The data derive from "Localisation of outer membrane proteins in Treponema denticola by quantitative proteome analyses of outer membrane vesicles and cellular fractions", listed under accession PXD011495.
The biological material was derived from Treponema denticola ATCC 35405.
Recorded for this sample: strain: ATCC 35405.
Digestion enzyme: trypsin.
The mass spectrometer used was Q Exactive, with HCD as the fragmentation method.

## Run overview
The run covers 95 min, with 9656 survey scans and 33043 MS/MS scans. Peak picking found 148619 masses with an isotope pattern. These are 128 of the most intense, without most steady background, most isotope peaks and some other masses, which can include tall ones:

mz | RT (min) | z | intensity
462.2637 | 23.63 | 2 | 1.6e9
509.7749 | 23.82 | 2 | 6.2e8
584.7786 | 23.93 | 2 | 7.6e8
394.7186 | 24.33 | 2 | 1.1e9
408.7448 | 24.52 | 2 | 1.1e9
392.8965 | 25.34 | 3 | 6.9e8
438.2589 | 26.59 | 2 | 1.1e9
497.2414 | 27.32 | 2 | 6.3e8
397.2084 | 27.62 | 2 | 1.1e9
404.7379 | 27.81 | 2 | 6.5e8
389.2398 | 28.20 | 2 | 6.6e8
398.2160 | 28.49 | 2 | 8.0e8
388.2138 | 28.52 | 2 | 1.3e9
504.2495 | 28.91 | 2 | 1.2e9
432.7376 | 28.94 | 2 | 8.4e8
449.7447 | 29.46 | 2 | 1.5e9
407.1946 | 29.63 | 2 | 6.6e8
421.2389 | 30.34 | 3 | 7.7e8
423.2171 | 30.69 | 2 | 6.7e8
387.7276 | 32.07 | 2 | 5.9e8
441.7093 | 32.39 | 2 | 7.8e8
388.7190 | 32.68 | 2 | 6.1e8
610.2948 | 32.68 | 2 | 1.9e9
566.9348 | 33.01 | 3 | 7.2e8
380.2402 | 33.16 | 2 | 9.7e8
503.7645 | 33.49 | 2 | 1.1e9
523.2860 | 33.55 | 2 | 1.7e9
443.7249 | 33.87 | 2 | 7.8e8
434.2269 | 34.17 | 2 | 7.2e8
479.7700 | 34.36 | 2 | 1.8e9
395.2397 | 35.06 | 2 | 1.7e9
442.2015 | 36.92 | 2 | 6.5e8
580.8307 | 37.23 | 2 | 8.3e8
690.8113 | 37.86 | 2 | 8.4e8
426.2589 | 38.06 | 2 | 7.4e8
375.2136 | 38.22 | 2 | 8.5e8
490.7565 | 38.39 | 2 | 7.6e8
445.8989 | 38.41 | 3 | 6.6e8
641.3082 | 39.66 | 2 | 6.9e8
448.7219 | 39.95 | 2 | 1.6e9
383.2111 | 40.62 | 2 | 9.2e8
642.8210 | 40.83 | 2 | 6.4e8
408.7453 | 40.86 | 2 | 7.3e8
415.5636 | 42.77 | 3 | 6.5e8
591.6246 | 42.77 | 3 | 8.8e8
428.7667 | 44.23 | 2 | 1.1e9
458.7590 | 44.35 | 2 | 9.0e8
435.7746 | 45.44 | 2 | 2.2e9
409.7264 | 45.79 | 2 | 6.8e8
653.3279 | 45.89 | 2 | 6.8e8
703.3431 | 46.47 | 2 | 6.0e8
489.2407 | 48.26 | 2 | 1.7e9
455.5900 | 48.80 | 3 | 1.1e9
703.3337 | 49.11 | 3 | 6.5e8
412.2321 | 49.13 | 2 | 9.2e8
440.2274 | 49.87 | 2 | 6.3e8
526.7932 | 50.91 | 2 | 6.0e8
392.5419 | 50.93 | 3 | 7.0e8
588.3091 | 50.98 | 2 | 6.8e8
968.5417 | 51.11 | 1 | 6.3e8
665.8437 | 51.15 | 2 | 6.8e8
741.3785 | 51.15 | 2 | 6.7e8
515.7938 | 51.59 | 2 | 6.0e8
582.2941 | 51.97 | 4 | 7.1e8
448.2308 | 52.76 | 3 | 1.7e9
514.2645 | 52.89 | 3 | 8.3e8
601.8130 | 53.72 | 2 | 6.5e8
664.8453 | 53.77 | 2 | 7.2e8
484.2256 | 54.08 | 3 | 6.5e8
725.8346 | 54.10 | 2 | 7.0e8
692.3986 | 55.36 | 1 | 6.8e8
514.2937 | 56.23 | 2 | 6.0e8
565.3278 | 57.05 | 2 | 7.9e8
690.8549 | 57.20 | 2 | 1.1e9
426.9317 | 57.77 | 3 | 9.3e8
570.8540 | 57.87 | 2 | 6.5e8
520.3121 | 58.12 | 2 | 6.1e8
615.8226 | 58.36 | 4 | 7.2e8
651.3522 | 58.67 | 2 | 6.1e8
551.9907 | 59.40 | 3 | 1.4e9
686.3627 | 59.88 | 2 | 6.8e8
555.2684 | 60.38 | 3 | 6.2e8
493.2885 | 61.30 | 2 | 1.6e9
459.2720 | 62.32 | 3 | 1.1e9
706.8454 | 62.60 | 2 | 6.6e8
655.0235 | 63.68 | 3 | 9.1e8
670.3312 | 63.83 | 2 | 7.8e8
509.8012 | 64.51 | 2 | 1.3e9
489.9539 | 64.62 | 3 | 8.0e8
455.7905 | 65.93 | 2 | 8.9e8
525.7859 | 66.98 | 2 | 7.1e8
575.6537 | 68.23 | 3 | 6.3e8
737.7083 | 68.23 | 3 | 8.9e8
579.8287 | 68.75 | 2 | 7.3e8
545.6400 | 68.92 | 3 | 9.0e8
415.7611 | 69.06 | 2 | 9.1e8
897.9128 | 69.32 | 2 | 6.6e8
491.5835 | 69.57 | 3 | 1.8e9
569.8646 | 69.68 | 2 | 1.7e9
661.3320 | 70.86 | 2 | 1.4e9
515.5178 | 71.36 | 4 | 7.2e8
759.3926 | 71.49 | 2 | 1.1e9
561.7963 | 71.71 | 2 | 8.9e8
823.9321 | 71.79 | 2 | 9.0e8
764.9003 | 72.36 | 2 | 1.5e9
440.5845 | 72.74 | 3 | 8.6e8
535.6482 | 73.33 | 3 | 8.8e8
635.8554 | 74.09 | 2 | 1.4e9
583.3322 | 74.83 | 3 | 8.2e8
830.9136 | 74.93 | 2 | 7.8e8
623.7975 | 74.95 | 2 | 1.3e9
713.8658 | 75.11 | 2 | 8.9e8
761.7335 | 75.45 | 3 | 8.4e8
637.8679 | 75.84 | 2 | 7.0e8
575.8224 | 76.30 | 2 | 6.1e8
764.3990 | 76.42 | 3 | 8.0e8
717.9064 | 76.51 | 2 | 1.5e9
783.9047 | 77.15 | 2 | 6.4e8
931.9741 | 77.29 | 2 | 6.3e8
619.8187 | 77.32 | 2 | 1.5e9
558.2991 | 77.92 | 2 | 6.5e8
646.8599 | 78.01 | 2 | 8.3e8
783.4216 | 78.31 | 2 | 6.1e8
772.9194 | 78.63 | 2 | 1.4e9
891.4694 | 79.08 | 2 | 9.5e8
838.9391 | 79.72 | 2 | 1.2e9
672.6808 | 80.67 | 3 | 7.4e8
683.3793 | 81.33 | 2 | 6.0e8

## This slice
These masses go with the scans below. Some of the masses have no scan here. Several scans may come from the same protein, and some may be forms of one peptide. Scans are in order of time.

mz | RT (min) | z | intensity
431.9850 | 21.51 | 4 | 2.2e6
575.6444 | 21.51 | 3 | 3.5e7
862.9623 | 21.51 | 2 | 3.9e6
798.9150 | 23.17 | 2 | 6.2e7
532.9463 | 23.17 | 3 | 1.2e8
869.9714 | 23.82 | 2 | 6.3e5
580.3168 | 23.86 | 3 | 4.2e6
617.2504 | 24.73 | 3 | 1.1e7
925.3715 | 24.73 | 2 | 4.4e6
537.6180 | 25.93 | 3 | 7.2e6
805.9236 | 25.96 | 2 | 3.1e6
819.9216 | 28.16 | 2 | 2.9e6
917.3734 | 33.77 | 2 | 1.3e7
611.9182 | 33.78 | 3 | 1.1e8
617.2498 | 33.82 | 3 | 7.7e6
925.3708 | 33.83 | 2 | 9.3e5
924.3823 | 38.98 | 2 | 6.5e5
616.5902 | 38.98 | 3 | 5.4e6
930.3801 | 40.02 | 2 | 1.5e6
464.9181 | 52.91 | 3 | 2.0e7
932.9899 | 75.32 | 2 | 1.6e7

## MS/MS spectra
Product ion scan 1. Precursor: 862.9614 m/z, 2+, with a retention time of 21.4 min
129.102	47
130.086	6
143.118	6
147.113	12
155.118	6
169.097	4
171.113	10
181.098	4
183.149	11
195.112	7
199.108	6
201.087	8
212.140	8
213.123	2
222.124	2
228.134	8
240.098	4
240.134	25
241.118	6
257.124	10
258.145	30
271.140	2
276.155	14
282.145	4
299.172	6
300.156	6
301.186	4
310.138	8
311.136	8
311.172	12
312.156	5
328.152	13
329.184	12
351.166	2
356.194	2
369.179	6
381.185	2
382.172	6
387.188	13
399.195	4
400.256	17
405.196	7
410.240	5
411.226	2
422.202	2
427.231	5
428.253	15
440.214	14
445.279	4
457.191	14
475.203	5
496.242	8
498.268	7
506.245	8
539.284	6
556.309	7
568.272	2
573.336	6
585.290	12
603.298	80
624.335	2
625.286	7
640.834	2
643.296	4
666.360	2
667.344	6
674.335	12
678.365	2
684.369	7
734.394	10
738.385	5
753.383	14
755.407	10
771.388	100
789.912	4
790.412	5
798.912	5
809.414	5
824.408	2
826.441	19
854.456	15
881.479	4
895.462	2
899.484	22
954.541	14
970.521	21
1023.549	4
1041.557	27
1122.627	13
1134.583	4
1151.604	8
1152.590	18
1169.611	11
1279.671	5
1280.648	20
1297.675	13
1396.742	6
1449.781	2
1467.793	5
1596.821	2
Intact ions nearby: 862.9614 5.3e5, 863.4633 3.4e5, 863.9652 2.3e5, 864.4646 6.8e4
Top candidate: KEAVQQAAKPAPTEEK
Confidence: 0.99
Assignments:
129.102 → y_1-H2O
130.086 → y_1-NH3
143.118 → internal-AV-CO
147.113 → y_1
169.097 → internal-PA
171.113 → internal-AV
181.098 → internal-PT-H2O
199.108 → internal-PT
201.087 → internal-EA
228.134 → internal-VQ
240.134 → b_2-H2O
241.118 → b_2-NH3
257.124 → internal-QQ
258.145 → b_2
271.140 → internal-QAA
276.155 → y_2
282.145 → internal-EAV-H2O
299.172 → internal-AVQ
300.156 → internal-EAV
301.186 → a_3
310.138 → internal-PTE-H2O
311.172 → b_3-H2O
312.156 → b_3-NH3
328.152 → internal-PTE
329.184 → b_3
356.194 → internal-VQQ
387.188 → y_3-H2O
400.256 → a_4
405.196 → y_3
410.240 → b_4-H2O
411.226 → b_4-NH3
427.231 → internal-AVQQ
428.253 → b_4
457.191 → internal-PTEE
496.242 → internal-PAPTE
506.245 → y_4
539.284 → b_5-NH3
556.309 → b_5
585.290 → y_5-H2O
603.298 → y_5
625.286 → internal-PAPTEE
640.834 → y_12-NH3^2+
666.360 → b_6-H2O
667.344 → b_6-NH3
674.335 → y_6
684.369 → b_6
734.394 → y_14^2+
738.385 → b_7-NH3
753.383 → y_7-H2O
755.407 → b_7
771.388 → y_7
789.912 → b_15^2+
790.412 → b_15^2+ 13C
798.912 → y_15^2+
809.414 → b_8-NH3
826.441 → b_8
854.456 → precursor-NH3^2+
881.479 → y_8-H2O
899.484 → y_8
954.541 → b_9
970.521 → y_9
1023.549 → y_10-H2O
1041.557 → y_10
1122.627 → b_11
1151.604 → y_11-H2O
1152.590 → y_11-NH3
1169.611 → y_11
1279.671 → y_12-H2O
1280.648 → y_12-NH3
1297.675 → y_12
1396.742 → y_13
1449.781 → b_14
1467.793 → y_14
1596.821 → y_15

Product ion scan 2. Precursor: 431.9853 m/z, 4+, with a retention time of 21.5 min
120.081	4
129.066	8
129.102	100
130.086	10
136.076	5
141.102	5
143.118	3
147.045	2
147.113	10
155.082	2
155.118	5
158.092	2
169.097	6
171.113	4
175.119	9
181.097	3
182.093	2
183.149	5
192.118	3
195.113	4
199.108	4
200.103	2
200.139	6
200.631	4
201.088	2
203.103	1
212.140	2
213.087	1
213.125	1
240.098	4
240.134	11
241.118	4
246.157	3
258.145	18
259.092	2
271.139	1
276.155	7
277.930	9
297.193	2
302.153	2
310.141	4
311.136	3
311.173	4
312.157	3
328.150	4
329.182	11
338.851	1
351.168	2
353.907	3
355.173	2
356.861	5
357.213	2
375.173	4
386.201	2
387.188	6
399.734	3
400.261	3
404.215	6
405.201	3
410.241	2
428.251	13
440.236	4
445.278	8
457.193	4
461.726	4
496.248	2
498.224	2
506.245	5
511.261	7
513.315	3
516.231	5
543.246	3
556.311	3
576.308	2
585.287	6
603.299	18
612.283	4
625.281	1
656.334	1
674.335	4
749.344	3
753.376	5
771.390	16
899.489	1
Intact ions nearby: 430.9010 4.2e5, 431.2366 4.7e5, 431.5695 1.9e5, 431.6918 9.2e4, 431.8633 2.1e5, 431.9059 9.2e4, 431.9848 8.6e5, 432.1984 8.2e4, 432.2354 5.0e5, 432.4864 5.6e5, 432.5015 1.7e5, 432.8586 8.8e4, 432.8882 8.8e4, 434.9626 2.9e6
Same neutral mass as scan 1, at another charge and at about the same time. The peaks in common include that scan's y_1, y_2, y_3, y_4, y_5, y_6, y_7 and y_8.
Top candidate: KEAVQQAAKPAPTEEK
Confidence: 0.99
Assignments:
129.102 → y_1-H2O
130.086 → y_1-NH3
147.113 → y_1
203.103 → y_3^2+
240.134 → b_2-H2O
241.118 → b_2-NH3
258.145 → b_2
271.139 → internal-QAA
276.155 → y_2
297.193 → internal-AKP
302.153 → y_5^2+
310.141 → internal-PTE-H2O
311.173 → b_3-H2O
312.157 → b_3-NH3
328.150 → internal-PTE
329.182 → b_3
386.201 → y_7^2+
387.188 → y_3-H2O
405.201 → y_3
410.241 → b_4-H2O
428.251 → b_4
457.193 → internal-PTEE
506.245 → y_4
556.311 → b_5
576.308 → y_11-H2O^2+
585.287 → y_5-H2O
603.299 → y_5
625.281 → internal-PAPTEE
674.335 → y_6
753.376 → y_7-H2O
771.390 → y_7
899.489 → y_8

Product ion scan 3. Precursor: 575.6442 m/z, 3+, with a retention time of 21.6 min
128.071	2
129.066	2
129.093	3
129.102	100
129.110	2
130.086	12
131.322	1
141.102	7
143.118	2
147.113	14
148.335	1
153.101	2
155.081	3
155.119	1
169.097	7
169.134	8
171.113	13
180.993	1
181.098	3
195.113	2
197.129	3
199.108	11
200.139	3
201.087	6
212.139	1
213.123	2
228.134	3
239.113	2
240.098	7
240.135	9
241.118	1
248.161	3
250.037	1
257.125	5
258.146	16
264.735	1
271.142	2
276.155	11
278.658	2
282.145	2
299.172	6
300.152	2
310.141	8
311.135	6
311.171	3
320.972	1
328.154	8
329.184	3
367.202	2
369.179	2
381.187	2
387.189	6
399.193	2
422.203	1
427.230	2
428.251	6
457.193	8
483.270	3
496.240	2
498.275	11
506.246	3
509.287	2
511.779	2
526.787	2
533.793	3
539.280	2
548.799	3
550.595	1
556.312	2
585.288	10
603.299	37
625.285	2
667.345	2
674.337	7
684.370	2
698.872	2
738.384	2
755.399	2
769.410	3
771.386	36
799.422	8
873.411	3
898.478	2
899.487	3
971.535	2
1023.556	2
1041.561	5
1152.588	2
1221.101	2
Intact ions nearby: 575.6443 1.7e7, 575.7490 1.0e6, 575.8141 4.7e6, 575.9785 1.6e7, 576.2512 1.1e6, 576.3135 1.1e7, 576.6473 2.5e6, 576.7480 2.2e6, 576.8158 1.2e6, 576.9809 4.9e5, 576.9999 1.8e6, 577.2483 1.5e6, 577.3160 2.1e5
Same neutral mass as scan 2, in a different charge state and at about the same time. The peaks in common include scan 2's b_5, y_1, y_2, y_4, y_5, y_6, y_7 and y_8.
Top candidate: KEAVQQAAKPAPTEEK
Confidence: 0.99
Assignments:
129.102 → y_1-H2O
130.086 → y_1-NH3
147.113 → y_1
240.135 → b_2-H2O
241.118 → b_2-NH3
258.146 → b_2
271.142 → internal-QAA
276.155 → y_2
278.658 → b_5^2+
299.172 → internal-AVQ
310.141 → internal-PTE-H2O
311.171 → b_3-H2O
328.154 → internal-PTE
329.184 → b_3
387.189 → y_3-H2O
427.230 → internal-AVQQ
428.251 → b_4
457.193 → internal-PTEE
496.240 → internal-PAPTE
506.246 → y_4
539.280 → b_5-NH3
556.312 → b_5
585.288 → y_5-H2O
603.299 → y_5
625.285 → internal-PAPTEE
667.345 → b_6-NH3
674.337 → y_6
684.370 → b_6
698.872 → y_13^2+
738.384 → b_7-NH3
755.399 → b_7
771.386 → y_7
899.487 → y_8
1023.556 → y_10-H2O
1041.561 → y_10
1152.588 → y_11-NH3

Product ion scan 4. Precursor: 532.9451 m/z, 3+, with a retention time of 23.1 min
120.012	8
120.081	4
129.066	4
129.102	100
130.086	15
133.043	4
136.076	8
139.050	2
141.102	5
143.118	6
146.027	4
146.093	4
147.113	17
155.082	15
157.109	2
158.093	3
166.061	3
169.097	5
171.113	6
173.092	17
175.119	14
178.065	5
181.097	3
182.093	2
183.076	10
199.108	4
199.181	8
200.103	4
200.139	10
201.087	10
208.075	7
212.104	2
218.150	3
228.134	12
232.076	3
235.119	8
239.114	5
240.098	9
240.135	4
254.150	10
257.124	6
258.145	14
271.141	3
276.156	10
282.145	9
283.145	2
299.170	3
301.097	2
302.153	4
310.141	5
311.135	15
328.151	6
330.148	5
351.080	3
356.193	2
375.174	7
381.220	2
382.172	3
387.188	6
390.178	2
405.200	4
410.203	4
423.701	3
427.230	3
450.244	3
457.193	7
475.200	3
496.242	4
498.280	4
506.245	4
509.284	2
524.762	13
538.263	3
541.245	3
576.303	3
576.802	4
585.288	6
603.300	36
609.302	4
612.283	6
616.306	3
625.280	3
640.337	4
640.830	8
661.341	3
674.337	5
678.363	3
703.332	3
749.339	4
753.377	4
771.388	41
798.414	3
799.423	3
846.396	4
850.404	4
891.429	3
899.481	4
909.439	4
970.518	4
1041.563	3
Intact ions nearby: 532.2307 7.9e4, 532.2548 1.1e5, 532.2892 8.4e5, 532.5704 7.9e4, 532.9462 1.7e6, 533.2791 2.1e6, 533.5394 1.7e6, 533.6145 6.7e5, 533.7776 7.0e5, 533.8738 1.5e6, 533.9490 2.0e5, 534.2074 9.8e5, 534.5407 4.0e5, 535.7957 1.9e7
Compared with scan 1, the neutral mass is about 128.09 Da lighter. Shared peaks include scan 1's y_3, y_4, y_5, y_6, y_7, y_8, y_9 and y_10. Shifted by that mass: scan 1's b_3 to 201.087 (b_2 here).
Top candidate: EAVQQAAKPAPTEEK
Confidence: 0.99
Assignments:
129.102 → y_1-H2O
130.086 → y_1-NH3
147.113 → y_1
173.092 → a_2
183.076 → b_2-H2O
201.087 → b_2
258.145 → y_2-H2O
271.141 → internal-QAA
276.156 → y_2
282.145 → b_3-H2O
299.170 → internal-AVQ
302.153 → y_5^2+
310.141 → internal-PTE-H2O
328.151 → internal-PTE
356.193 → internal-VQQ
387.188 → y_3-H2O
405.200 → y_3
410.203 → b_4-H2O
427.230 → internal-AVQQ
450.244 → y_8^2+
457.193 → internal-PTEE
496.242 → internal-PAPTE
506.245 → y_4
538.263 → b_5-H2O
576.303 → y_11-H2O^2+
576.802 → y_11-NH3^2+
585.288 → y_5-H2O
603.300 → y_5
609.302 → b_6-H2O
625.280 → internal-PAPTEE
640.337 → y_12-H2O^2+
640.830 → y_12-NH3^2+
661.341 → b_13^2+
674.337 → y_6
753.377 → y_7-H2O
771.388 → y_7
899.481 → y_8
970.518 → y_9
1041.563 → y_10

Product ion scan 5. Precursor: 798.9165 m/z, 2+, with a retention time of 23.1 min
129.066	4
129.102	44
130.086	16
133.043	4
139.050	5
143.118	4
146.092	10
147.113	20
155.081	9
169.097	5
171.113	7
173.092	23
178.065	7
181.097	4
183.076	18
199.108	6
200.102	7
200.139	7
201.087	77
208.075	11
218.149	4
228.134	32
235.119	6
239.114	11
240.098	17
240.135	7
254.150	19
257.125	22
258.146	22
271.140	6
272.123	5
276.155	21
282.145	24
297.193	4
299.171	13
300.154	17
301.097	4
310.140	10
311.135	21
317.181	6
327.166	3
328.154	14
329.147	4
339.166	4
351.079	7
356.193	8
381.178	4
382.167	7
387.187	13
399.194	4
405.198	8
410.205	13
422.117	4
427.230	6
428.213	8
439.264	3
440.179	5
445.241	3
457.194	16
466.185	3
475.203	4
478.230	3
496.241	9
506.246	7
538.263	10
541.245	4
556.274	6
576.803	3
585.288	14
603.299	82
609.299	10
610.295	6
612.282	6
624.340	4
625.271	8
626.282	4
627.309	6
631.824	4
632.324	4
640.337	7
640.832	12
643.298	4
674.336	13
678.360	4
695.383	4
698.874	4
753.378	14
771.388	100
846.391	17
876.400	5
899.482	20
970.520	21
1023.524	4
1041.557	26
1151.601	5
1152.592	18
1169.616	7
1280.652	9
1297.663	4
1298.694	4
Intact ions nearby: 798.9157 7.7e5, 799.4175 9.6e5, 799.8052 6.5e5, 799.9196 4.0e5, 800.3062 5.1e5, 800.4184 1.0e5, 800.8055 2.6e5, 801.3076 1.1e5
The same neutral mass as scan 4, at another charge and at about the same time. Recurring here: that scan's y_3, y_4, y_5, y_6, y_7, y_8, y_9 and y_10.
Top candidate: EAVQQAAKPAPTEEK
Confidence: 0.99
Assignments:
129.102 → y_1-H2O
130.086 → y_1-NH3
143.118 → internal-AV-CO
147.113 → y_1
169.097 → internal-PA
171.113 → internal-AV
173.092 → a_2
181.097 → internal-PT-H2O
183.076 → b_2-H2O
199.108 → internal-PT
200.102 → internal-QA
200.139 → internal-AK
201.087 → b_2
228.134 → internal-VQ
257.125 → internal-QQ
258.146 → y_2-H2O
271.140 → internal-QAA
276.155 → y_2
282.145 → b_3-H2O
297.193 → internal-AKP
299.171 → internal-AVQ
300.154 → b_3
356.193 → internal-VQQ
387.187 → y_3-H2O
405.198 → y_3
410.205 → b_4-H2O
427.230 → internal-AVQQ
428.213 → b_4
457.194 → internal-PTEE
496.241 → internal-PAPTE
506.246 → y_4
538.263 → b_5-H2O
556.274 → b_5
576.803 → y_11-NH3^2+
585.288 → y_5-H2O
603.299 → y_5
609.299 → b_6-H2O
627.309 → b_6
640.337 → y_12-H2O^2+
640.832 → y_12-NH3^2+
674.336 → y_6
698.874 → y_13^2+
753.378 → y_7-H2O
771.388 → y_7
899.482 → y_8
970.520 → y_9
1041.557 → y_10
1151.601 → y_11-H2O
1152.592 → y_11-NH3
1169.616 → y_11
1280.652 → y_12-NH3
1297.663 → y_12

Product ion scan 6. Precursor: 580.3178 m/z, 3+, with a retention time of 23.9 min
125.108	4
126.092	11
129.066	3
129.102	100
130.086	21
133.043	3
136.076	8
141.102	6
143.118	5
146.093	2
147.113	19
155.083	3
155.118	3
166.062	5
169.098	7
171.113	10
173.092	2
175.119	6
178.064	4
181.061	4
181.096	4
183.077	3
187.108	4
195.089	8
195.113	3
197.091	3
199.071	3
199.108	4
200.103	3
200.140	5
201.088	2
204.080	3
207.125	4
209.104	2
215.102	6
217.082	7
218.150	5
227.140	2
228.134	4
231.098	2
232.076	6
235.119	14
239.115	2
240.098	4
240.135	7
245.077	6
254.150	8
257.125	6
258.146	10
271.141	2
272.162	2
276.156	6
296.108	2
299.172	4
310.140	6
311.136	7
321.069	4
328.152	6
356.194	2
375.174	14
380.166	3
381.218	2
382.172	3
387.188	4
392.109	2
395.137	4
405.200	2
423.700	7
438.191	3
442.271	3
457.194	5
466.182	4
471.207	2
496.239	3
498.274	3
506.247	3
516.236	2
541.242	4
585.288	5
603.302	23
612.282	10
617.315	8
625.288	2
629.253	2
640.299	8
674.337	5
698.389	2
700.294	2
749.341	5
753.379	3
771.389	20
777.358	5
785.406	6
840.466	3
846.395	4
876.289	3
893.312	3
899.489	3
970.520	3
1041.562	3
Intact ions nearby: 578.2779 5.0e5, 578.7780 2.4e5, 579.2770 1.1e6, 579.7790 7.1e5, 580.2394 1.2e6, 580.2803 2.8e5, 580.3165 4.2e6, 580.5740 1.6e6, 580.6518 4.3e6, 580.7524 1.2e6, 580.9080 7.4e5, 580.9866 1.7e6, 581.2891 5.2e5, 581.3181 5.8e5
Against scan 2, the neutral mass is about 14.02 Da heavier. Shared peaks include scan 2's y_1, y_2, y_3, y_4, y_5, y_6, y_7 and y_8. Moved by the same mass: scan 2's b_2 to 272.162, b_4 to 442.271.
Top candidate: KE[Methyl]AVQQAAKPAPTEEK
Confidence: 0.85
Alternative assignments: something unlisted (confidence 0.15)
Assignments:
129.102 → y_1-H2O
130.086 → y_1-NH3
147.113 → y_1
254.150 → b_2-H2O
258.146 → y_2-H2O
271.141 → internal-QAA
272.162 → b_2
276.156 → y_2
299.172 → internal-AVQ
310.140 → internal-PTE-H2O
328.152 → internal-PTE
356.194 → internal-VQQ
387.188 → y_3-H2O
405.200 → y_3
442.271 → b_4
457.194 → internal-PTEE
496.239 → internal-PAPTE
506.247 → y_4
585.288 → y_5-H2O
603.302 → y_5
625.288 → internal-PAPTEE
674.337 → y_6
698.389 → b_6
753.379 → y_7-H2O
771.389 → y_7
840.466 → b_8
899.489 → y_8
970.520 → y_9
1041.562 → y_10

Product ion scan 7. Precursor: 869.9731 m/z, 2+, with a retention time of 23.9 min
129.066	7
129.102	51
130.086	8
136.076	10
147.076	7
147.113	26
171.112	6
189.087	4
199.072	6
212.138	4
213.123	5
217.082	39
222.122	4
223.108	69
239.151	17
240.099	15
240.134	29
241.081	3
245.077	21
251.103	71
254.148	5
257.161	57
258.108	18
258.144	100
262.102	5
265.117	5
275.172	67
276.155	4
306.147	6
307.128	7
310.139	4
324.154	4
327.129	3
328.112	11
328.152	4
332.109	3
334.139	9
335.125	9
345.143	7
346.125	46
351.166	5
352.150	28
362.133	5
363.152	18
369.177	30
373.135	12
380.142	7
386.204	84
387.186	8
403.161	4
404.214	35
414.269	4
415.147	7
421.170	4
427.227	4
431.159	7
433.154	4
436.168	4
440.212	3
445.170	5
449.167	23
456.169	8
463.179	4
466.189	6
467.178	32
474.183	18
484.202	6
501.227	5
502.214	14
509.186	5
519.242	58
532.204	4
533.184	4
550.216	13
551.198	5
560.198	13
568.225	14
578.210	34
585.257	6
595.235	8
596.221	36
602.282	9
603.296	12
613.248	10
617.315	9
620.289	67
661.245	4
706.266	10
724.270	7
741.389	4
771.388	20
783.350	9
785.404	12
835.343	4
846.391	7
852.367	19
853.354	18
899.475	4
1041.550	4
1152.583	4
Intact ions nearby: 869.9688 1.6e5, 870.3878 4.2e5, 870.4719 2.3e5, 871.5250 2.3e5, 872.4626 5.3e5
Same neutral mass and time as scan 6, whose y_2, y_5, y_7, y_8 and y_10 recur. So this is probably the same peptide, though this scan can't settle it alone.
Top candidate: no peptide assigned

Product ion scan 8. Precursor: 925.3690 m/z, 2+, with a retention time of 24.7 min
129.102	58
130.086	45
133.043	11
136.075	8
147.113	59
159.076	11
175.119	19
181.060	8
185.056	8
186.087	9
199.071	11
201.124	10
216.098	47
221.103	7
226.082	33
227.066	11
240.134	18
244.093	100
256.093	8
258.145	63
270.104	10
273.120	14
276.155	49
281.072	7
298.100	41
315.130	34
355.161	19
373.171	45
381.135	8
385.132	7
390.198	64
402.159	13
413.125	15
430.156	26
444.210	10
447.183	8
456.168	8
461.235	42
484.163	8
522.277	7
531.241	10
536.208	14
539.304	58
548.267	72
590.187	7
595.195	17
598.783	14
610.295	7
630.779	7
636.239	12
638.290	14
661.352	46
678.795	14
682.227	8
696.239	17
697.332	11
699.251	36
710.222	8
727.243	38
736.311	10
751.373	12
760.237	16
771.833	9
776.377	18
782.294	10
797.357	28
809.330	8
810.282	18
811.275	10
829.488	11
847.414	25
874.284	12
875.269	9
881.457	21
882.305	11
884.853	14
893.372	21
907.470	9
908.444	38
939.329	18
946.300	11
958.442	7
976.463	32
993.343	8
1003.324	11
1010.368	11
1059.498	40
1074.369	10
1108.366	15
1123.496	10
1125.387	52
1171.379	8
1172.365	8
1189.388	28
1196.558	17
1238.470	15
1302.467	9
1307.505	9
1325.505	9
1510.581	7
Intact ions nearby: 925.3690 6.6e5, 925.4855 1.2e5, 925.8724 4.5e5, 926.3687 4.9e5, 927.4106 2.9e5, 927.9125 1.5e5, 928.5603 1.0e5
Top candidate: NEADC[Carbamidomethyl]HM[Oxidation]EADISANEK
Confidence: 0.99
Assignments:
129.102 → y_1-H2O
130.086 → y_1-NH3
133.043 → imm. C(cam)
147.113 → y_1
159.076 → internal-SA
186.087 → internal-AN
201.124 → internal-IS
216.098 → a_2
226.082 → b_2-H2O
227.066 → b_2-NH3
244.093 → b_2
258.145 → y_2-H2O
273.120 → internal-SAN
276.155 → y_2
298.100 → b_3-NH3
315.130 → b_3
373.171 → y_3-NH3
390.198 → y_3
402.159 → a_4
413.125 → b_4-NH3
430.156 → b_4
444.210 → y_4-NH3
461.235 → y_4
484.163 → internal-ADC[Carbamidomethyl]H
531.241 → y_5-NH3
548.267 → y_5
590.187 → b_5
595.195 → b_10^2+
598.783 → y_11-CH4SO^2+
630.779 → y_11^2+
661.352 → y_6
699.251 → a_6
710.222 → b_6-NH3
727.243 → b_6
776.377 → y_7
810.282 → b_7-CH4SO
847.414 → y_8
874.284 → b_7
893.372 → precursor-CH4SO^2+
939.329 → b_8-CH4SO
958.442 → y_9-H2O
976.463 → y_9
1003.324 → b_8
1010.368 → b_9-CH4SO
1059.498 → y_10-CH4SO
1074.369 → b_9
1123.496 → y_10
1125.387 → b_10-CH4SO
1171.379 → b_10-H2O
1172.365 → b_10-NH3
1189.388 → b_10
1196.558 → y_11-CH4SO
1238.470 → b_11-CH4SO
1302.467 → b_11
1325.505 → b_12-CH4SO
1510.581 → b_14-CH4SO

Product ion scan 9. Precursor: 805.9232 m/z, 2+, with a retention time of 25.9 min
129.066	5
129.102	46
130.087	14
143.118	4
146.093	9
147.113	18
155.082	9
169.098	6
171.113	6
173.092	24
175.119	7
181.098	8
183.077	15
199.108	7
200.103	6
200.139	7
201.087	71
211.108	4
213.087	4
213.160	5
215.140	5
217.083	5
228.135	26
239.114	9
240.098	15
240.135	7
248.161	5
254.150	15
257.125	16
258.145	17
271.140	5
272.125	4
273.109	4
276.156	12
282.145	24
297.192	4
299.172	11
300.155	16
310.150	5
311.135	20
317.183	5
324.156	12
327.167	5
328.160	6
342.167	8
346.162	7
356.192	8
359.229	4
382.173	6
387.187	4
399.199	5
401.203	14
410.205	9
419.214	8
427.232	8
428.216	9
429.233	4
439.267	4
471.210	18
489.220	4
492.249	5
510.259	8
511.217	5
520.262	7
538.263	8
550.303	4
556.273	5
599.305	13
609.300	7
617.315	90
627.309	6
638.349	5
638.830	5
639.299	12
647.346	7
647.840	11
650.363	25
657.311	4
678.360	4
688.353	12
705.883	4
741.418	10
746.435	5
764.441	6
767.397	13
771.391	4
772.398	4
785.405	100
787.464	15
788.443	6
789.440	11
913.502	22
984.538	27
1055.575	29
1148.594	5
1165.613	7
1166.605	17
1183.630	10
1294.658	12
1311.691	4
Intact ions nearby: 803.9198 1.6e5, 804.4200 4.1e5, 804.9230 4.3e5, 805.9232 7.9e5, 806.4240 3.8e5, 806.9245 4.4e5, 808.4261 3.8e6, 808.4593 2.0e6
Relative to scan 5, the neutral mass is about 14.01 Da heavier. Recurring here: that scan's b_2, b_3, b_4, b_5, b_6, y_1 and y_2. Moved by the same mass: that scan's y_3 to 419.214, y_4 to 520.262, y_5 to 617.315, y_6 to 688.353, y_7 to 785.405.
Top candidate: EAVQQAAKPAPTE[Methyl]EK
Confidence: 0.90
Assignments:
129.102 → y_1-H2O
130.087 → y_1-NH3
143.118 → internal-AV-CO
147.113 → y_1
169.098 → internal-PA
171.113 → internal-AV
173.092 → a_2
181.098 → internal-PT-H2O
183.077 → b_2-H2O
199.108 → internal-PT
200.103 → internal-QA
200.139 → internal-AK
201.087 → b_2
228.135 → internal-VQ
257.125 → internal-QQ
258.145 → y_2-H2O
271.140 → internal-QAA
273.109 → internal-E[Methyl]E
276.156 → y_2
282.145 → b_3-H2O
297.192 → internal-AKP
299.172 → internal-AVQ
300.155 → b_3
324.156 → internal-PTE[Methyl]-H2O
328.160 → internal-QQA
342.167 → internal-PTE[Methyl]
356.192 → internal-VQQ
399.199 → internal-QQAA
401.203 → y_3-H2O
410.205 → b_4-H2O
419.214 → y_3
427.232 → internal-AVQQ
428.216 → b_4
471.210 → internal-PTE[Methyl]E
510.259 → internal-PAPTE[Methyl]
520.262 → y_4
538.263 → b_5-H2O
556.273 → b_5
599.305 → y_5-H2O
609.300 → b_6-H2O
617.315 → y_5
627.309 → b_6
639.299 → internal-PAPTE[Methyl]E
647.346 → y_12-H2O^2+
647.840 → y_12-NH3^2+
688.353 → y_6
705.883 → y_13^2+
767.397 → y_7-H2O
785.405 → y_7
913.502 → y_8
984.538 → y_9
1055.575 → y_10
1165.613 → y_11-H2O
1166.605 → y_11-NH3
1183.630 → y_11
1294.658 → y_12-NH3
1311.691 → y_12

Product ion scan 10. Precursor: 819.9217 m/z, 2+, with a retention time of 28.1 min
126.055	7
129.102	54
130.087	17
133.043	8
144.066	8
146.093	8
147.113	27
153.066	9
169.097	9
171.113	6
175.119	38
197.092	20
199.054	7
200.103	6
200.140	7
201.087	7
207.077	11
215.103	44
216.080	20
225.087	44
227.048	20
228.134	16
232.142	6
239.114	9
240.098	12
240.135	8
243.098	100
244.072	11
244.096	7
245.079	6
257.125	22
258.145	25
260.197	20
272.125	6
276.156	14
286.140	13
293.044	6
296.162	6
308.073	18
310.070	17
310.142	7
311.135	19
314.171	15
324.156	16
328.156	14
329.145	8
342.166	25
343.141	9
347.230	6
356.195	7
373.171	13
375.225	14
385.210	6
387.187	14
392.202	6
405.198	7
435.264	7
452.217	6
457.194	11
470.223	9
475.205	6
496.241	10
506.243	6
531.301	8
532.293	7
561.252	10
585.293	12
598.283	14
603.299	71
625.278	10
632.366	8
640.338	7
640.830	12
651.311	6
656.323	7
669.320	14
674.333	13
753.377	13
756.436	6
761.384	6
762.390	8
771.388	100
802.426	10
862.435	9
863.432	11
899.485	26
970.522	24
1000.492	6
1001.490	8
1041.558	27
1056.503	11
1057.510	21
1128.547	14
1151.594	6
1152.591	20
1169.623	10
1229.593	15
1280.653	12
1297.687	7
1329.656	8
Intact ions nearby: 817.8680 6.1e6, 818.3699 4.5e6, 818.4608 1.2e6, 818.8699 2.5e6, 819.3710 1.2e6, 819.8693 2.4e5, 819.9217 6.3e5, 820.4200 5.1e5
Relative to scan 5, the neutral mass is about 42.01 Da heavier. Recurring here: scan 5's y_5, y_6, y_7, y_8, y_9, y_10, y_11 and y_12. Moved by the same mass: scan 5's b_2 to 243.098, b_3 to 342.166, b_4 to 470.223, b_5 to 598.283, b_6 to 669.320.
Top candidate: [Acetyl]-EAVQQAAKPAPTEEK
Confidence: 0.85
Alternative assignments: something unlisted (confidence 0.15)
Assignments:
129.102 → y_1-H2O
130.087 → y_1-NH3
144.066 → a_1
147.113 → y_1
169.097 → internal-PA
171.113 → internal-AV
200.103 → internal-QA
200.140 → internal-AK
215.103 → a_2
225.087 → b_2-H2O
228.134 → internal-VQ
243.098 → b_2
257.125 → internal-QQ
258.145 → y_2-H2O
276.156 → y_2
314.171 → a_3
324.156 → b_3-H2O
342.166 → b_3
356.195 → internal-VQQ
387.187 → y_3-H2O
405.198 → y_3
452.217 → b_4-H2O
457.194 → internal-PTEE
470.223 → b_4
496.241 → internal-PAPTE
506.243 → y_4
585.293 → y_5-H2O
598.283 → b_5
603.299 → y_5
640.338 → y_12-H2O^2+
640.830 → y_12-NH3^2+
651.311 → b_6-H2O
656.323 → y_6-H2O
669.320 → b_6
674.333 → y_6
753.377 → y_7-H2O
771.388 → y_7
899.485 → y_8
970.522 → y_9
1041.558 → y_10
1152.591 → y_11-NH3
1169.623 → y_11
1280.653 → y_12-NH3
1297.687 → y_12

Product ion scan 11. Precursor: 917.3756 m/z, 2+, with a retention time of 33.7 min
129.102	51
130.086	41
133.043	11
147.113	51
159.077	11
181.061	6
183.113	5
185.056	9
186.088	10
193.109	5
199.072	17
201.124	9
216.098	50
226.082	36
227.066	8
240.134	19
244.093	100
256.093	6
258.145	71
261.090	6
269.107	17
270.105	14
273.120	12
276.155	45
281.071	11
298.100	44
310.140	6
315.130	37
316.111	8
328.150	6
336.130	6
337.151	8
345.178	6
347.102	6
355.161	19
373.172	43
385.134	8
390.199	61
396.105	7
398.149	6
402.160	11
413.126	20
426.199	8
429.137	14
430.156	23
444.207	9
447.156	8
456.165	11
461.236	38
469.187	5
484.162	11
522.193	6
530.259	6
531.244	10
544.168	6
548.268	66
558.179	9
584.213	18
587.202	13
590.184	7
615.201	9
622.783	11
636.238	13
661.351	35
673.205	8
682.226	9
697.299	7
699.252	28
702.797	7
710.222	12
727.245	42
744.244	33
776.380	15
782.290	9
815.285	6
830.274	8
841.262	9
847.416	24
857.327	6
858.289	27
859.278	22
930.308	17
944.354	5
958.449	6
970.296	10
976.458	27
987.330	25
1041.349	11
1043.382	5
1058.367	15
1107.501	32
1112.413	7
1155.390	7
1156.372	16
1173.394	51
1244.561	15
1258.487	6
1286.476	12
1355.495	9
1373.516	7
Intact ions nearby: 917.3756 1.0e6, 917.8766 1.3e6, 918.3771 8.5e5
Compared with scan 8, the neutral mass is about 15.99 Da lighter. Recurring here: that scan's y_2, y_3, y_4, y_5, y_6, y_7, y_8 and y_9. Shifted by that mass, divided by the ion's charge: that scan's b_7 to 858.289, b_8 to 987.330, b_9 to 1058.367, b_10 to 1173.394, b_10^2+ to 587.202.
Top candidate: NEADC[Carbamidomethyl]HMEADISANEK
Confidence: 0.99
Assignments:
129.102 → y_1-H2O
130.086 → y_1-NH3
133.043 → imm. C(cam)
147.113 → y_1
159.077 → internal-SA
183.113 → internal-IS-H2O
186.088 → internal-AN
201.124 → internal-IS
216.098 → a_2
226.082 → b_2-H2O
227.066 → b_2-NH3
244.093 → b_2
258.145 → y_2-H2O
261.090 → internal-ME
269.107 → internal-HM
270.105 → internal-C[Carbamidomethyl]H-CO
273.120 → internal-SAN
276.155 → y_2
298.100 → internal-C[Carbamidomethyl]H
315.130 → b_3
347.102 → internal-ADC[Carbamidomethyl]
373.172 → y_3-NH3
390.199 → y_3
398.149 → internal-HME
402.160 → a_4
413.126 → b_4-NH3
429.137 → internal-C[Carbamidomethyl]HM
430.156 → b_4
444.207 → y_4-NH3
447.156 → internal-MEAD
461.236 → y_4
469.187 → internal-HMEA
484.162 → internal-ADC[Carbamidomethyl]H
530.259 → y_5-H2O
531.244 → y_5-NH3
544.168 → internal-DC[Carbamidomethyl]HM
548.268 → y_5
558.179 → internal-C[Carbamidomethyl]HME
587.202 → b_10^2+
590.184 → b_5
622.783 → y_11^2+
661.351 → y_6
699.252 → a_6
702.797 → y_12^2+
710.222 → b_6-NH3
727.245 → b_6
776.380 → y_7
841.262 → b_7-NH3
847.416 → y_8
858.289 → b_7
958.449 → y_9-H2O
970.296 → b_8-NH3
976.458 → y_9
987.330 → b_8
1041.349 → b_9-NH3
1058.367 → b_9
1107.501 → y_10
1155.390 → b_10-H2O
1156.372 → b_10-NH3
1173.394 → b_10
1244.561 → y_11
1258.487 → a_11
1286.476 → b_11
1355.495 → b_12-H2O
1373.516 → b_12

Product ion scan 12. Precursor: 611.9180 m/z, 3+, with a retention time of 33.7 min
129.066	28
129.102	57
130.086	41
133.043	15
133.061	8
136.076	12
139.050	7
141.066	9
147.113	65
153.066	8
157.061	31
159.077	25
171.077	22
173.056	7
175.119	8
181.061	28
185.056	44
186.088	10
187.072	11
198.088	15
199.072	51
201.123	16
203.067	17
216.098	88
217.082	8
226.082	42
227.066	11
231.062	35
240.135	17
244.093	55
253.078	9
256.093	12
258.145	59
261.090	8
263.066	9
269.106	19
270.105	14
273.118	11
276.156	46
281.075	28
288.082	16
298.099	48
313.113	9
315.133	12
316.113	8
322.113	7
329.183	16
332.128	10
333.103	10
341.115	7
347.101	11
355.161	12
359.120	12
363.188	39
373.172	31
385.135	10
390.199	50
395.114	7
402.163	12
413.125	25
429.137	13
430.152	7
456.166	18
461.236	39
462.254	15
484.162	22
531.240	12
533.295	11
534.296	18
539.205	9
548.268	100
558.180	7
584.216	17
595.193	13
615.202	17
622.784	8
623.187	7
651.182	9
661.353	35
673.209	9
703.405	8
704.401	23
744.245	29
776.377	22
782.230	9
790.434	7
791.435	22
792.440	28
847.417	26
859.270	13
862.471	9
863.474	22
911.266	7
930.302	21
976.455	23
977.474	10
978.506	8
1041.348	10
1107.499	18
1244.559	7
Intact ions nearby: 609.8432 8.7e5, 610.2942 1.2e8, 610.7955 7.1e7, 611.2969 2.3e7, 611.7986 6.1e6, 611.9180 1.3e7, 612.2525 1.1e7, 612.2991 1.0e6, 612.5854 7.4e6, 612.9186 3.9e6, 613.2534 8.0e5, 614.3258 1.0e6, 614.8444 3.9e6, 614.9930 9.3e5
Same neutral mass as scan 11, at another charge and at about the same time. The peaks in common include scan 11's y_5, y_6, y_7, y_8, y_9, y_10, y_11 and y_11^2+.
Top candidate: NEADC[Carbamidomethyl]HMEADISANEK
Confidence: 0.99
Assignments:
129.102 → y_1-H2O
130.086 → y_1-NH3
133.043 → imm. C(cam)
141.066 → internal-SA-H2O
147.113 → y_1
159.077 → internal-SA
186.088 → internal-AN
187.072 → internal-AD
201.123 → internal-IS
216.098 → a_2
226.082 → b_2-H2O
227.066 → b_2-NH3
244.093 → b_2
258.145 → y_2-H2O
261.090 → internal-ME
269.106 → internal-HM
273.118 → internal-SAN
276.156 → y_2
298.099 → internal-C[Carbamidomethyl]H
315.133 → b_3
316.113 → internal-EAD
332.128 → internal-MEA
347.101 → internal-ADC[Carbamidomethyl]
373.172 → y_3-NH3
390.199 → y_3
402.163 → internal-SANE
413.125 → internal-DC[Carbamidomethyl]H
429.137 → internal-C[Carbamidomethyl]HM
461.236 → y_4
484.162 → internal-ADC[Carbamidomethyl]H
531.240 → y_5-NH3
548.268 → y_5
558.180 → internal-C[Carbamidomethyl]HME
622.784 → y_11^2+
661.353 → y_6
776.377 → y_7
847.417 → y_8
976.455 → y_9
1041.348 → b_9-NH3
1107.499 → y_10
1244.559 → y_11

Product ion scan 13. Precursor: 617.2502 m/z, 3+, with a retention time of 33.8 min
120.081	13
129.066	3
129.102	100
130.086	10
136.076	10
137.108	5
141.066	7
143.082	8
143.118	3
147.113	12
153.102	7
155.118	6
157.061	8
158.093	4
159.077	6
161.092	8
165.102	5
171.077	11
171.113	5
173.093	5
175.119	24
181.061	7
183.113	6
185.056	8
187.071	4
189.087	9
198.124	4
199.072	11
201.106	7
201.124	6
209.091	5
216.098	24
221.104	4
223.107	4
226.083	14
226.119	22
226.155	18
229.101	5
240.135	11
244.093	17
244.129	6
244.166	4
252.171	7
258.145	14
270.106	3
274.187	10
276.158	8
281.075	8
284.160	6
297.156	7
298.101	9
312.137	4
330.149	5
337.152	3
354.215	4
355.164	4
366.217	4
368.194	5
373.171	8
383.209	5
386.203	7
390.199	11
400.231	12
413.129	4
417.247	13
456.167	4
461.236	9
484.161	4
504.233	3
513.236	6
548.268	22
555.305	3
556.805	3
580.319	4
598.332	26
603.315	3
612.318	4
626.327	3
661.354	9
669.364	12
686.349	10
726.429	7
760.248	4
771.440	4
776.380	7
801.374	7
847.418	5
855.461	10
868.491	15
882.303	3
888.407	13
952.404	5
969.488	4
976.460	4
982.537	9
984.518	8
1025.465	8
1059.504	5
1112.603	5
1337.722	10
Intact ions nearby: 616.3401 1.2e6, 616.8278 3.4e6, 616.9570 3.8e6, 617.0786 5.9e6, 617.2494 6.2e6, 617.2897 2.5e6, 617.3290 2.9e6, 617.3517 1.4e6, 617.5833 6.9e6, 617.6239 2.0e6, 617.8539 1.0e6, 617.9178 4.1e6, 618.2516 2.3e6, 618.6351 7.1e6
The same neutral mass as scan 8, at another charge, but 9 min later. Recurring here: scan 8's y_2, y_3, y_4, y_5, y_6, y_7, y_8 and y_9.
Top candidate: NEADC[Carbamidomethyl]HM[Oxidation]EADISANEK
Confidence: 0.99
Assignments:
129.102 → y_1-H2O
130.086 → y_1-NH3
147.113 → y_1
216.098 → a_2
226.083 → b_2-H2O
244.093 → b_2
258.145 → y_2-H2O
276.158 → y_2
298.101 → b_3-NH3
373.171 → y_3-NH3
386.203 → internal-ISAN
390.199 → y_3
413.129 → b_4-NH3
461.236 → y_4
484.161 → internal-ADC[Carbamidomethyl]H
548.268 → y_5
661.354 → y_6
776.380 → y_7
847.418 → y_8
976.460 → y_9
1059.504 → y_10-CH4SO
Likely interfering peptide: STIPKPMTAAEPQKEEKPTPQR, 4+, precursor 616.83. Ions: y_1 175.119, b_2 189.087, y_3 400.231, y_5 598.332, y_6 726.429, y_8 984.518, y_9 1112.603, y_11 1337.722

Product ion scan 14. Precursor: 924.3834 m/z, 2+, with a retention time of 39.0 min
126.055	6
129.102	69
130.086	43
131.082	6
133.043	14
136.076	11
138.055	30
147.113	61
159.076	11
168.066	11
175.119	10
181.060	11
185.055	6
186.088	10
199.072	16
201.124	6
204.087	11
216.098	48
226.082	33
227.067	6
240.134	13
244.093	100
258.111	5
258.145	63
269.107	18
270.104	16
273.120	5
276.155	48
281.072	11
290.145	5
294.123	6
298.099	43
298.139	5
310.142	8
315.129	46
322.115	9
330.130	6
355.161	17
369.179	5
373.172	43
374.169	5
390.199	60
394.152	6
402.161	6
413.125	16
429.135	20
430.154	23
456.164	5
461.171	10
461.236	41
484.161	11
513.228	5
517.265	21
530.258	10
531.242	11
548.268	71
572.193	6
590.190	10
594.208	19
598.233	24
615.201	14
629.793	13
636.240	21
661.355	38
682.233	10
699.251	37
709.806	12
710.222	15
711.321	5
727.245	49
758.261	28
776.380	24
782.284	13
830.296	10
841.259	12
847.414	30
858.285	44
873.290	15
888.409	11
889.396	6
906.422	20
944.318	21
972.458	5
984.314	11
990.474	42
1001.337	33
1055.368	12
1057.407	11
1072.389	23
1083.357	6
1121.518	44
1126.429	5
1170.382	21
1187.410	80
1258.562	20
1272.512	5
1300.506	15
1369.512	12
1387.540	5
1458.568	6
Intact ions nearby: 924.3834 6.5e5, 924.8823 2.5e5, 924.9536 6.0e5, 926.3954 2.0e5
Compared with scan 11, this peptide measures about 14.02 Da heavier. Recurring here: that scan's y_1, y_2, y_3, y_4, y_5, y_6, y_7 and y_8. Shifted by that mass, divided by the ion's charge: scan 11's b_8 to 1001.337, b_9 to 1072.389, b_10 to 1187.410, b_10^2+ to 594.208, b_11 to 1300.506.
Top candidate: NEADC[Carbamidomethyl]HME[Methyl]ADISANEK
Confidence: 0.90
Assignments:
129.102 → y_1-H2O
130.086 → y_1-NH3
131.082 → internal-SA-CO
133.043 → imm. C(cam)
147.113 → y_1
159.076 → internal-SA
186.088 → internal-AN
201.124 → internal-IS
216.098 → a_2
226.082 → b_2-H2O
227.067 → b_2-NH3
244.093 → b_2
258.145 → y_2-H2O
269.107 → internal-HM
273.120 → internal-SAN
276.155 → y_2
298.099 → b_3-NH3
315.129 → b_3
330.130 → internal-E[Methyl]AD
373.172 → y_3-NH3
390.199 → y_3
402.161 → a_4
413.125 → b_4-NH3
429.135 → internal-C[Carbamidomethyl]HM
430.154 → b_4
461.171 → internal-ME[Methyl]AD
461.236 → y_4
484.161 → internal-ADC[Carbamidomethyl]H
530.258 → y_5-H2O
531.242 → y_5-NH3
548.268 → y_5
572.193 → internal-C[Carbamidomethyl]HME[Methyl]
590.190 → b_5
594.208 → b_10^2+
629.793 → y_11^2+
661.355 → y_6
699.251 → a_6
709.806 → y_12^2+
710.222 → b_6-NH3
727.245 → b_6
776.380 → y_7
830.296 → a_7
841.259 → b_7-NH3
847.414 → y_8
858.285 → b_7
972.458 → y_9-H2O
984.314 → b_8-NH3
990.474 → y_9
1001.337 → b_8
1055.368 → b_9-NH3
1072.389 → b_9
1121.518 → y_10
1170.382 → b_10-NH3
1187.410 → b_10
1258.562 → y_11
1300.506 → b_11
1369.512 → b_12-H2O
1387.540 → b_12
1458.568 → b_13

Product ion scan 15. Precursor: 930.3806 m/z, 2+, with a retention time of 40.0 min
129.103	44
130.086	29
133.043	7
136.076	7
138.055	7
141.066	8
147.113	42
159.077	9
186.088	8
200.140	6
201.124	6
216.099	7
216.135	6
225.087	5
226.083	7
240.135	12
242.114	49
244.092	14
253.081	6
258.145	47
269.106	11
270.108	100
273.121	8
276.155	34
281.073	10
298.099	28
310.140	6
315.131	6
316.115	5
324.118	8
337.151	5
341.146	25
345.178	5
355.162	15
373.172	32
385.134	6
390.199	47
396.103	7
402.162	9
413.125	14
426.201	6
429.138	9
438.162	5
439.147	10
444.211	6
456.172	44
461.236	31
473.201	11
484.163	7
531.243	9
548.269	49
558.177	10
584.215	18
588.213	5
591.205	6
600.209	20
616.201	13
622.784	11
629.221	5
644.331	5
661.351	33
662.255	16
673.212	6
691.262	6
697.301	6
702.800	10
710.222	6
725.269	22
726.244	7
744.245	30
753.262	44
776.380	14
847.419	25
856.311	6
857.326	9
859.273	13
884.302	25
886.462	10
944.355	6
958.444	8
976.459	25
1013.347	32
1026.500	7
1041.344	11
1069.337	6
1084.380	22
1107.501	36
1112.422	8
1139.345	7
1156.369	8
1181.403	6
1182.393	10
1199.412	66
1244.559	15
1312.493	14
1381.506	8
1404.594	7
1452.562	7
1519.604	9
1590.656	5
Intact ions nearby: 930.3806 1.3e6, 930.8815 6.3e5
Relative to scan 11, this peptide measures about 26.01 Da heavier. Shared peaks include that scan's y_6, y_7, y_8, y_9, y_10, y_11, y_11^2+ and y_12^2+. Shifted by that mass: scan 11's b_2 to 270.108, b_3 to 341.146, b_4 to 456.172, b_5 to 616.201, b_6 to 753.262.
Top candidate: [Delta:H(2)C(2)]-NEADC[Carbamidomethyl]HMEADISANEK
Confidence: 0.75
Alternative assignments: something unlisted (confidence 0.25)
Assignments:
129.103 → y_1-H2O
130.086 → y_1-NH3
133.043 → imm. C(cam)
141.066 → b_1
147.113 → y_1
159.077 → internal-SA
186.088 → internal-AN
201.124 → internal-IS
216.099 → internal-NE-CO
226.083 → internal-NE-H2O
242.114 → a_2
244.092 → internal-NE
253.081 → b_2-NH3
258.145 → y_2-H2O
269.106 → internal-HM
270.108 → b_2
273.121 → internal-SAN
276.155 → y_2
298.099 → internal-C[Carbamidomethyl]H
315.131 → internal-ANE
316.115 → internal-EAD
324.118 → b_3-NH3
341.146 → b_3
373.172 → y_3-NH3
390.199 → y_3
402.162 → internal-SANE
413.125 → internal-DC[Carbamidomethyl]H
429.138 → internal-C[Carbamidomethyl]HM
438.162 → b_4-H2O
439.147 → b_4-NH3
444.211 → y_4-NH3
456.172 → b_4
461.236 → y_4
484.163 → internal-ADC[Carbamidomethyl]H
531.243 → y_5-NH3
548.269 → y_5
558.177 → internal-C[Carbamidomethyl]HME
588.213 → a_5
591.205 → b_10-H2O^2+
600.209 → b_10^2+
616.201 → b_5
622.784 → y_11^2+
644.331 → y_6-NH3
661.351 → y_6
691.262 → b_12-H2O^2+
702.800 → y_12^2+
725.269 → a_6
753.262 → b_6
776.380 → y_7
847.419 → y_8
856.311 → a_7
857.326 → b_15^2+
884.302 → b_7
958.444 → y_9-H2O
976.459 → y_9
1013.347 → b_8
1084.380 → b_9
1107.501 → y_10
1181.403 → b_10-H2O
1182.393 → b_10-NH3
1199.412 → b_10
1244.559 → y_11
1312.493 → b_11
1381.506 → b_12-H2O
1404.594 → y_12
1452.562 → b_13-H2O
1519.604 → y_13
1590.656 → y_14

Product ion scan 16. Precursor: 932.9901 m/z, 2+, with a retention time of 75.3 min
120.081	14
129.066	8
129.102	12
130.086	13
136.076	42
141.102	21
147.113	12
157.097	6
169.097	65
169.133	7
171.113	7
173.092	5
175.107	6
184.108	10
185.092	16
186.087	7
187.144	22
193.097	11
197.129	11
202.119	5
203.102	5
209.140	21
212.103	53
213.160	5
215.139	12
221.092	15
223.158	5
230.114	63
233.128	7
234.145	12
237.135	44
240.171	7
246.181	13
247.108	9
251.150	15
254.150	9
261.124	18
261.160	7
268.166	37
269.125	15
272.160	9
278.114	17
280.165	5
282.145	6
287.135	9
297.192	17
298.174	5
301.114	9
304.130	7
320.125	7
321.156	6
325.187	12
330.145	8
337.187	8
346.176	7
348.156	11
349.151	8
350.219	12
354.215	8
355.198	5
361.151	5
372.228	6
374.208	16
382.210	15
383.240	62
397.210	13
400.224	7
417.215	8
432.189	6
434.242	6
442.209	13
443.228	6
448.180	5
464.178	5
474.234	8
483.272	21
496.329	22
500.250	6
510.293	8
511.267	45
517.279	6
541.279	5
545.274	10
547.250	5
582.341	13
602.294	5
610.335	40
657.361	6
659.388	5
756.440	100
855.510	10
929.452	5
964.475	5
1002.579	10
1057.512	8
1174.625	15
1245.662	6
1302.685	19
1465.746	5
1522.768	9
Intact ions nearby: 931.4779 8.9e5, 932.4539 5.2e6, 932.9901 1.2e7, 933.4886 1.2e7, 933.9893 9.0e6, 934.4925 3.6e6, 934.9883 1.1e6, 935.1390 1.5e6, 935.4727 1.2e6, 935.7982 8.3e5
Top candidate: GATLGYGAGDFVPYLHVK
Confidence: 0.90
Assignments:
120.081 → imm. F
129.066 → b_2
129.102 → y_1-H2O
130.086 → y_1-NH3
136.076 → imm. Y
147.113 → y_1
186.087 → internal-GAG
202.119 → a_3
212.103 → b_3-H2O
230.114 → b_3
246.181 → y_2
254.150 → internal-TLG-H2O
272.160 → internal-TLG
278.114 → internal-GYG
301.114 → internal-GAGD
320.125 → internal-GDF
325.187 → b_4-H2O
349.151 → internal-GYGA
350.219 → internal-LHV
374.208 → internal-PYL
382.210 → b_5-H2O
383.240 → y_3
400.224 → b_5
496.329 → y_4
511.267 → internal-PYLH
545.274 → b_6-H2O
602.294 → b_7-H2O
610.335 → internal-PYLHV
659.388 → y_5
756.440 → y_6
855.510 → y_7
1002.579 → y_8
1174.625 → y_10
1245.662 → y_11
1302.685 → y_12
1465.746 → y_13
1522.768 → y_14

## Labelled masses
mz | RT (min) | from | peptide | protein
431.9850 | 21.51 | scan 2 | KEAVQQAAKPAPTEEK | Pathogen-specific surface antigen, putative (Q73MJ7)
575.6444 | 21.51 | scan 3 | KEAVQQAAKPAPTEEK | Pathogen-specific surface antigen, putative (Q73MJ7)
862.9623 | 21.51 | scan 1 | KEAVQQAAKPAPTEEK | Pathogen-specific surface antigen, putative (Q73MJ7)
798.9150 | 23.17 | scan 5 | EAVQQAAKPAPTEEK | Pathogen-specific surface antigen, putative (Q73MJ7)
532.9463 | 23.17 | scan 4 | EAVQQAAKPAPTEEK | Pathogen-specific surface antigen, putative (Q73MJ7)
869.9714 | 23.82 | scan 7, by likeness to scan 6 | KE[Methyl]AVQQAAKPAPTEEK | Pathogen-specific surface antigen, putative (Q73MJ7)
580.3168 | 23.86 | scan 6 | KE[Methyl]AVQQAAKPAPTEEK | Pathogen-specific surface antigen, putative (Q73MJ7)
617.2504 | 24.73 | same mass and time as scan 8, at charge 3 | NEADC[Carbamidomethyl]HM[Oxidation]EADISANEK | Pathogen-specific surface antigen, putative (Q73MJ7)
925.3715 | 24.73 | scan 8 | NEADC[Carbamidomethyl]HM[Oxidation]EADISANEK | Pathogen-specific surface antigen, putative (Q73MJ7)
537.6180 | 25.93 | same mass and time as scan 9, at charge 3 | EAVQQAAKPAPTE[Methyl]EK | Pathogen-specific surface antigen, putative (Q73MJ7)
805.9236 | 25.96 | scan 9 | EAVQQAAKPAPTE[Methyl]EK | Pathogen-specific surface antigen, putative (Q73MJ7)
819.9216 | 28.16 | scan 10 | [Acetyl]-EAVQQAAKPAPTEEK | Pathogen-specific surface antigen, putative (Q73MJ7)
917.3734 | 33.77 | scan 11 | NEADC[Carbamidomethyl]HMEADISANEK | Pathogen-specific surface antigen, putative (Q73MJ7)
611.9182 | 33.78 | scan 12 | NEADC[Carbamidomethyl]HMEADISANEK | Pathogen-specific surface antigen, putative (Q73MJ7)
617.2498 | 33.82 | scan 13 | NEADC[Carbamidomethyl]HM[Oxidation]EADISANEK | Pathogen-specific surface antigen, putative (Q73MJ7)
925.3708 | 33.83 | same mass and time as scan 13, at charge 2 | NEADC[Carbamidomethyl]HM[Oxidation]EADISANEK | Pathogen-specific surface antigen, putative (Q73MJ7)
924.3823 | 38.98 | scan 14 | NEADC[Carbamidomethyl]HME[Methyl]ADISANEK | Pathogen-specific surface antigen, putative (Q73MJ7)
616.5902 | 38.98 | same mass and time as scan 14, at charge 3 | NEADC[Carbamidomethyl]HME[Methyl]ADISANEK | Pathogen-specific surface antigen, putative (Q73MJ7)
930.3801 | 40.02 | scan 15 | [Delta:H(2)C(2)]-NEADC[Carbamidomethyl]HMEADISANEK (uncertain) | Pathogen-specific surface antigen, putative (Q73MJ7), if the peptide is right
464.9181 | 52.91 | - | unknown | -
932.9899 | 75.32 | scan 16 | GATLGYGAGDFVPYLHVK | Pathogen-specific surface antigen, putative (Q73MJ7)

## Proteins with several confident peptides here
- Scans 1, 2, 3, 4, 5, 6, 8, 9, 10, 11, 12, 13, 14 and 16: 4 peptides of Pathogen-specific surface antigen, putative (TDE_1511, Q73MJ7). These scans cover residues 24-39 and 89-122 of its 208 residues. Scan 15 may belong here too.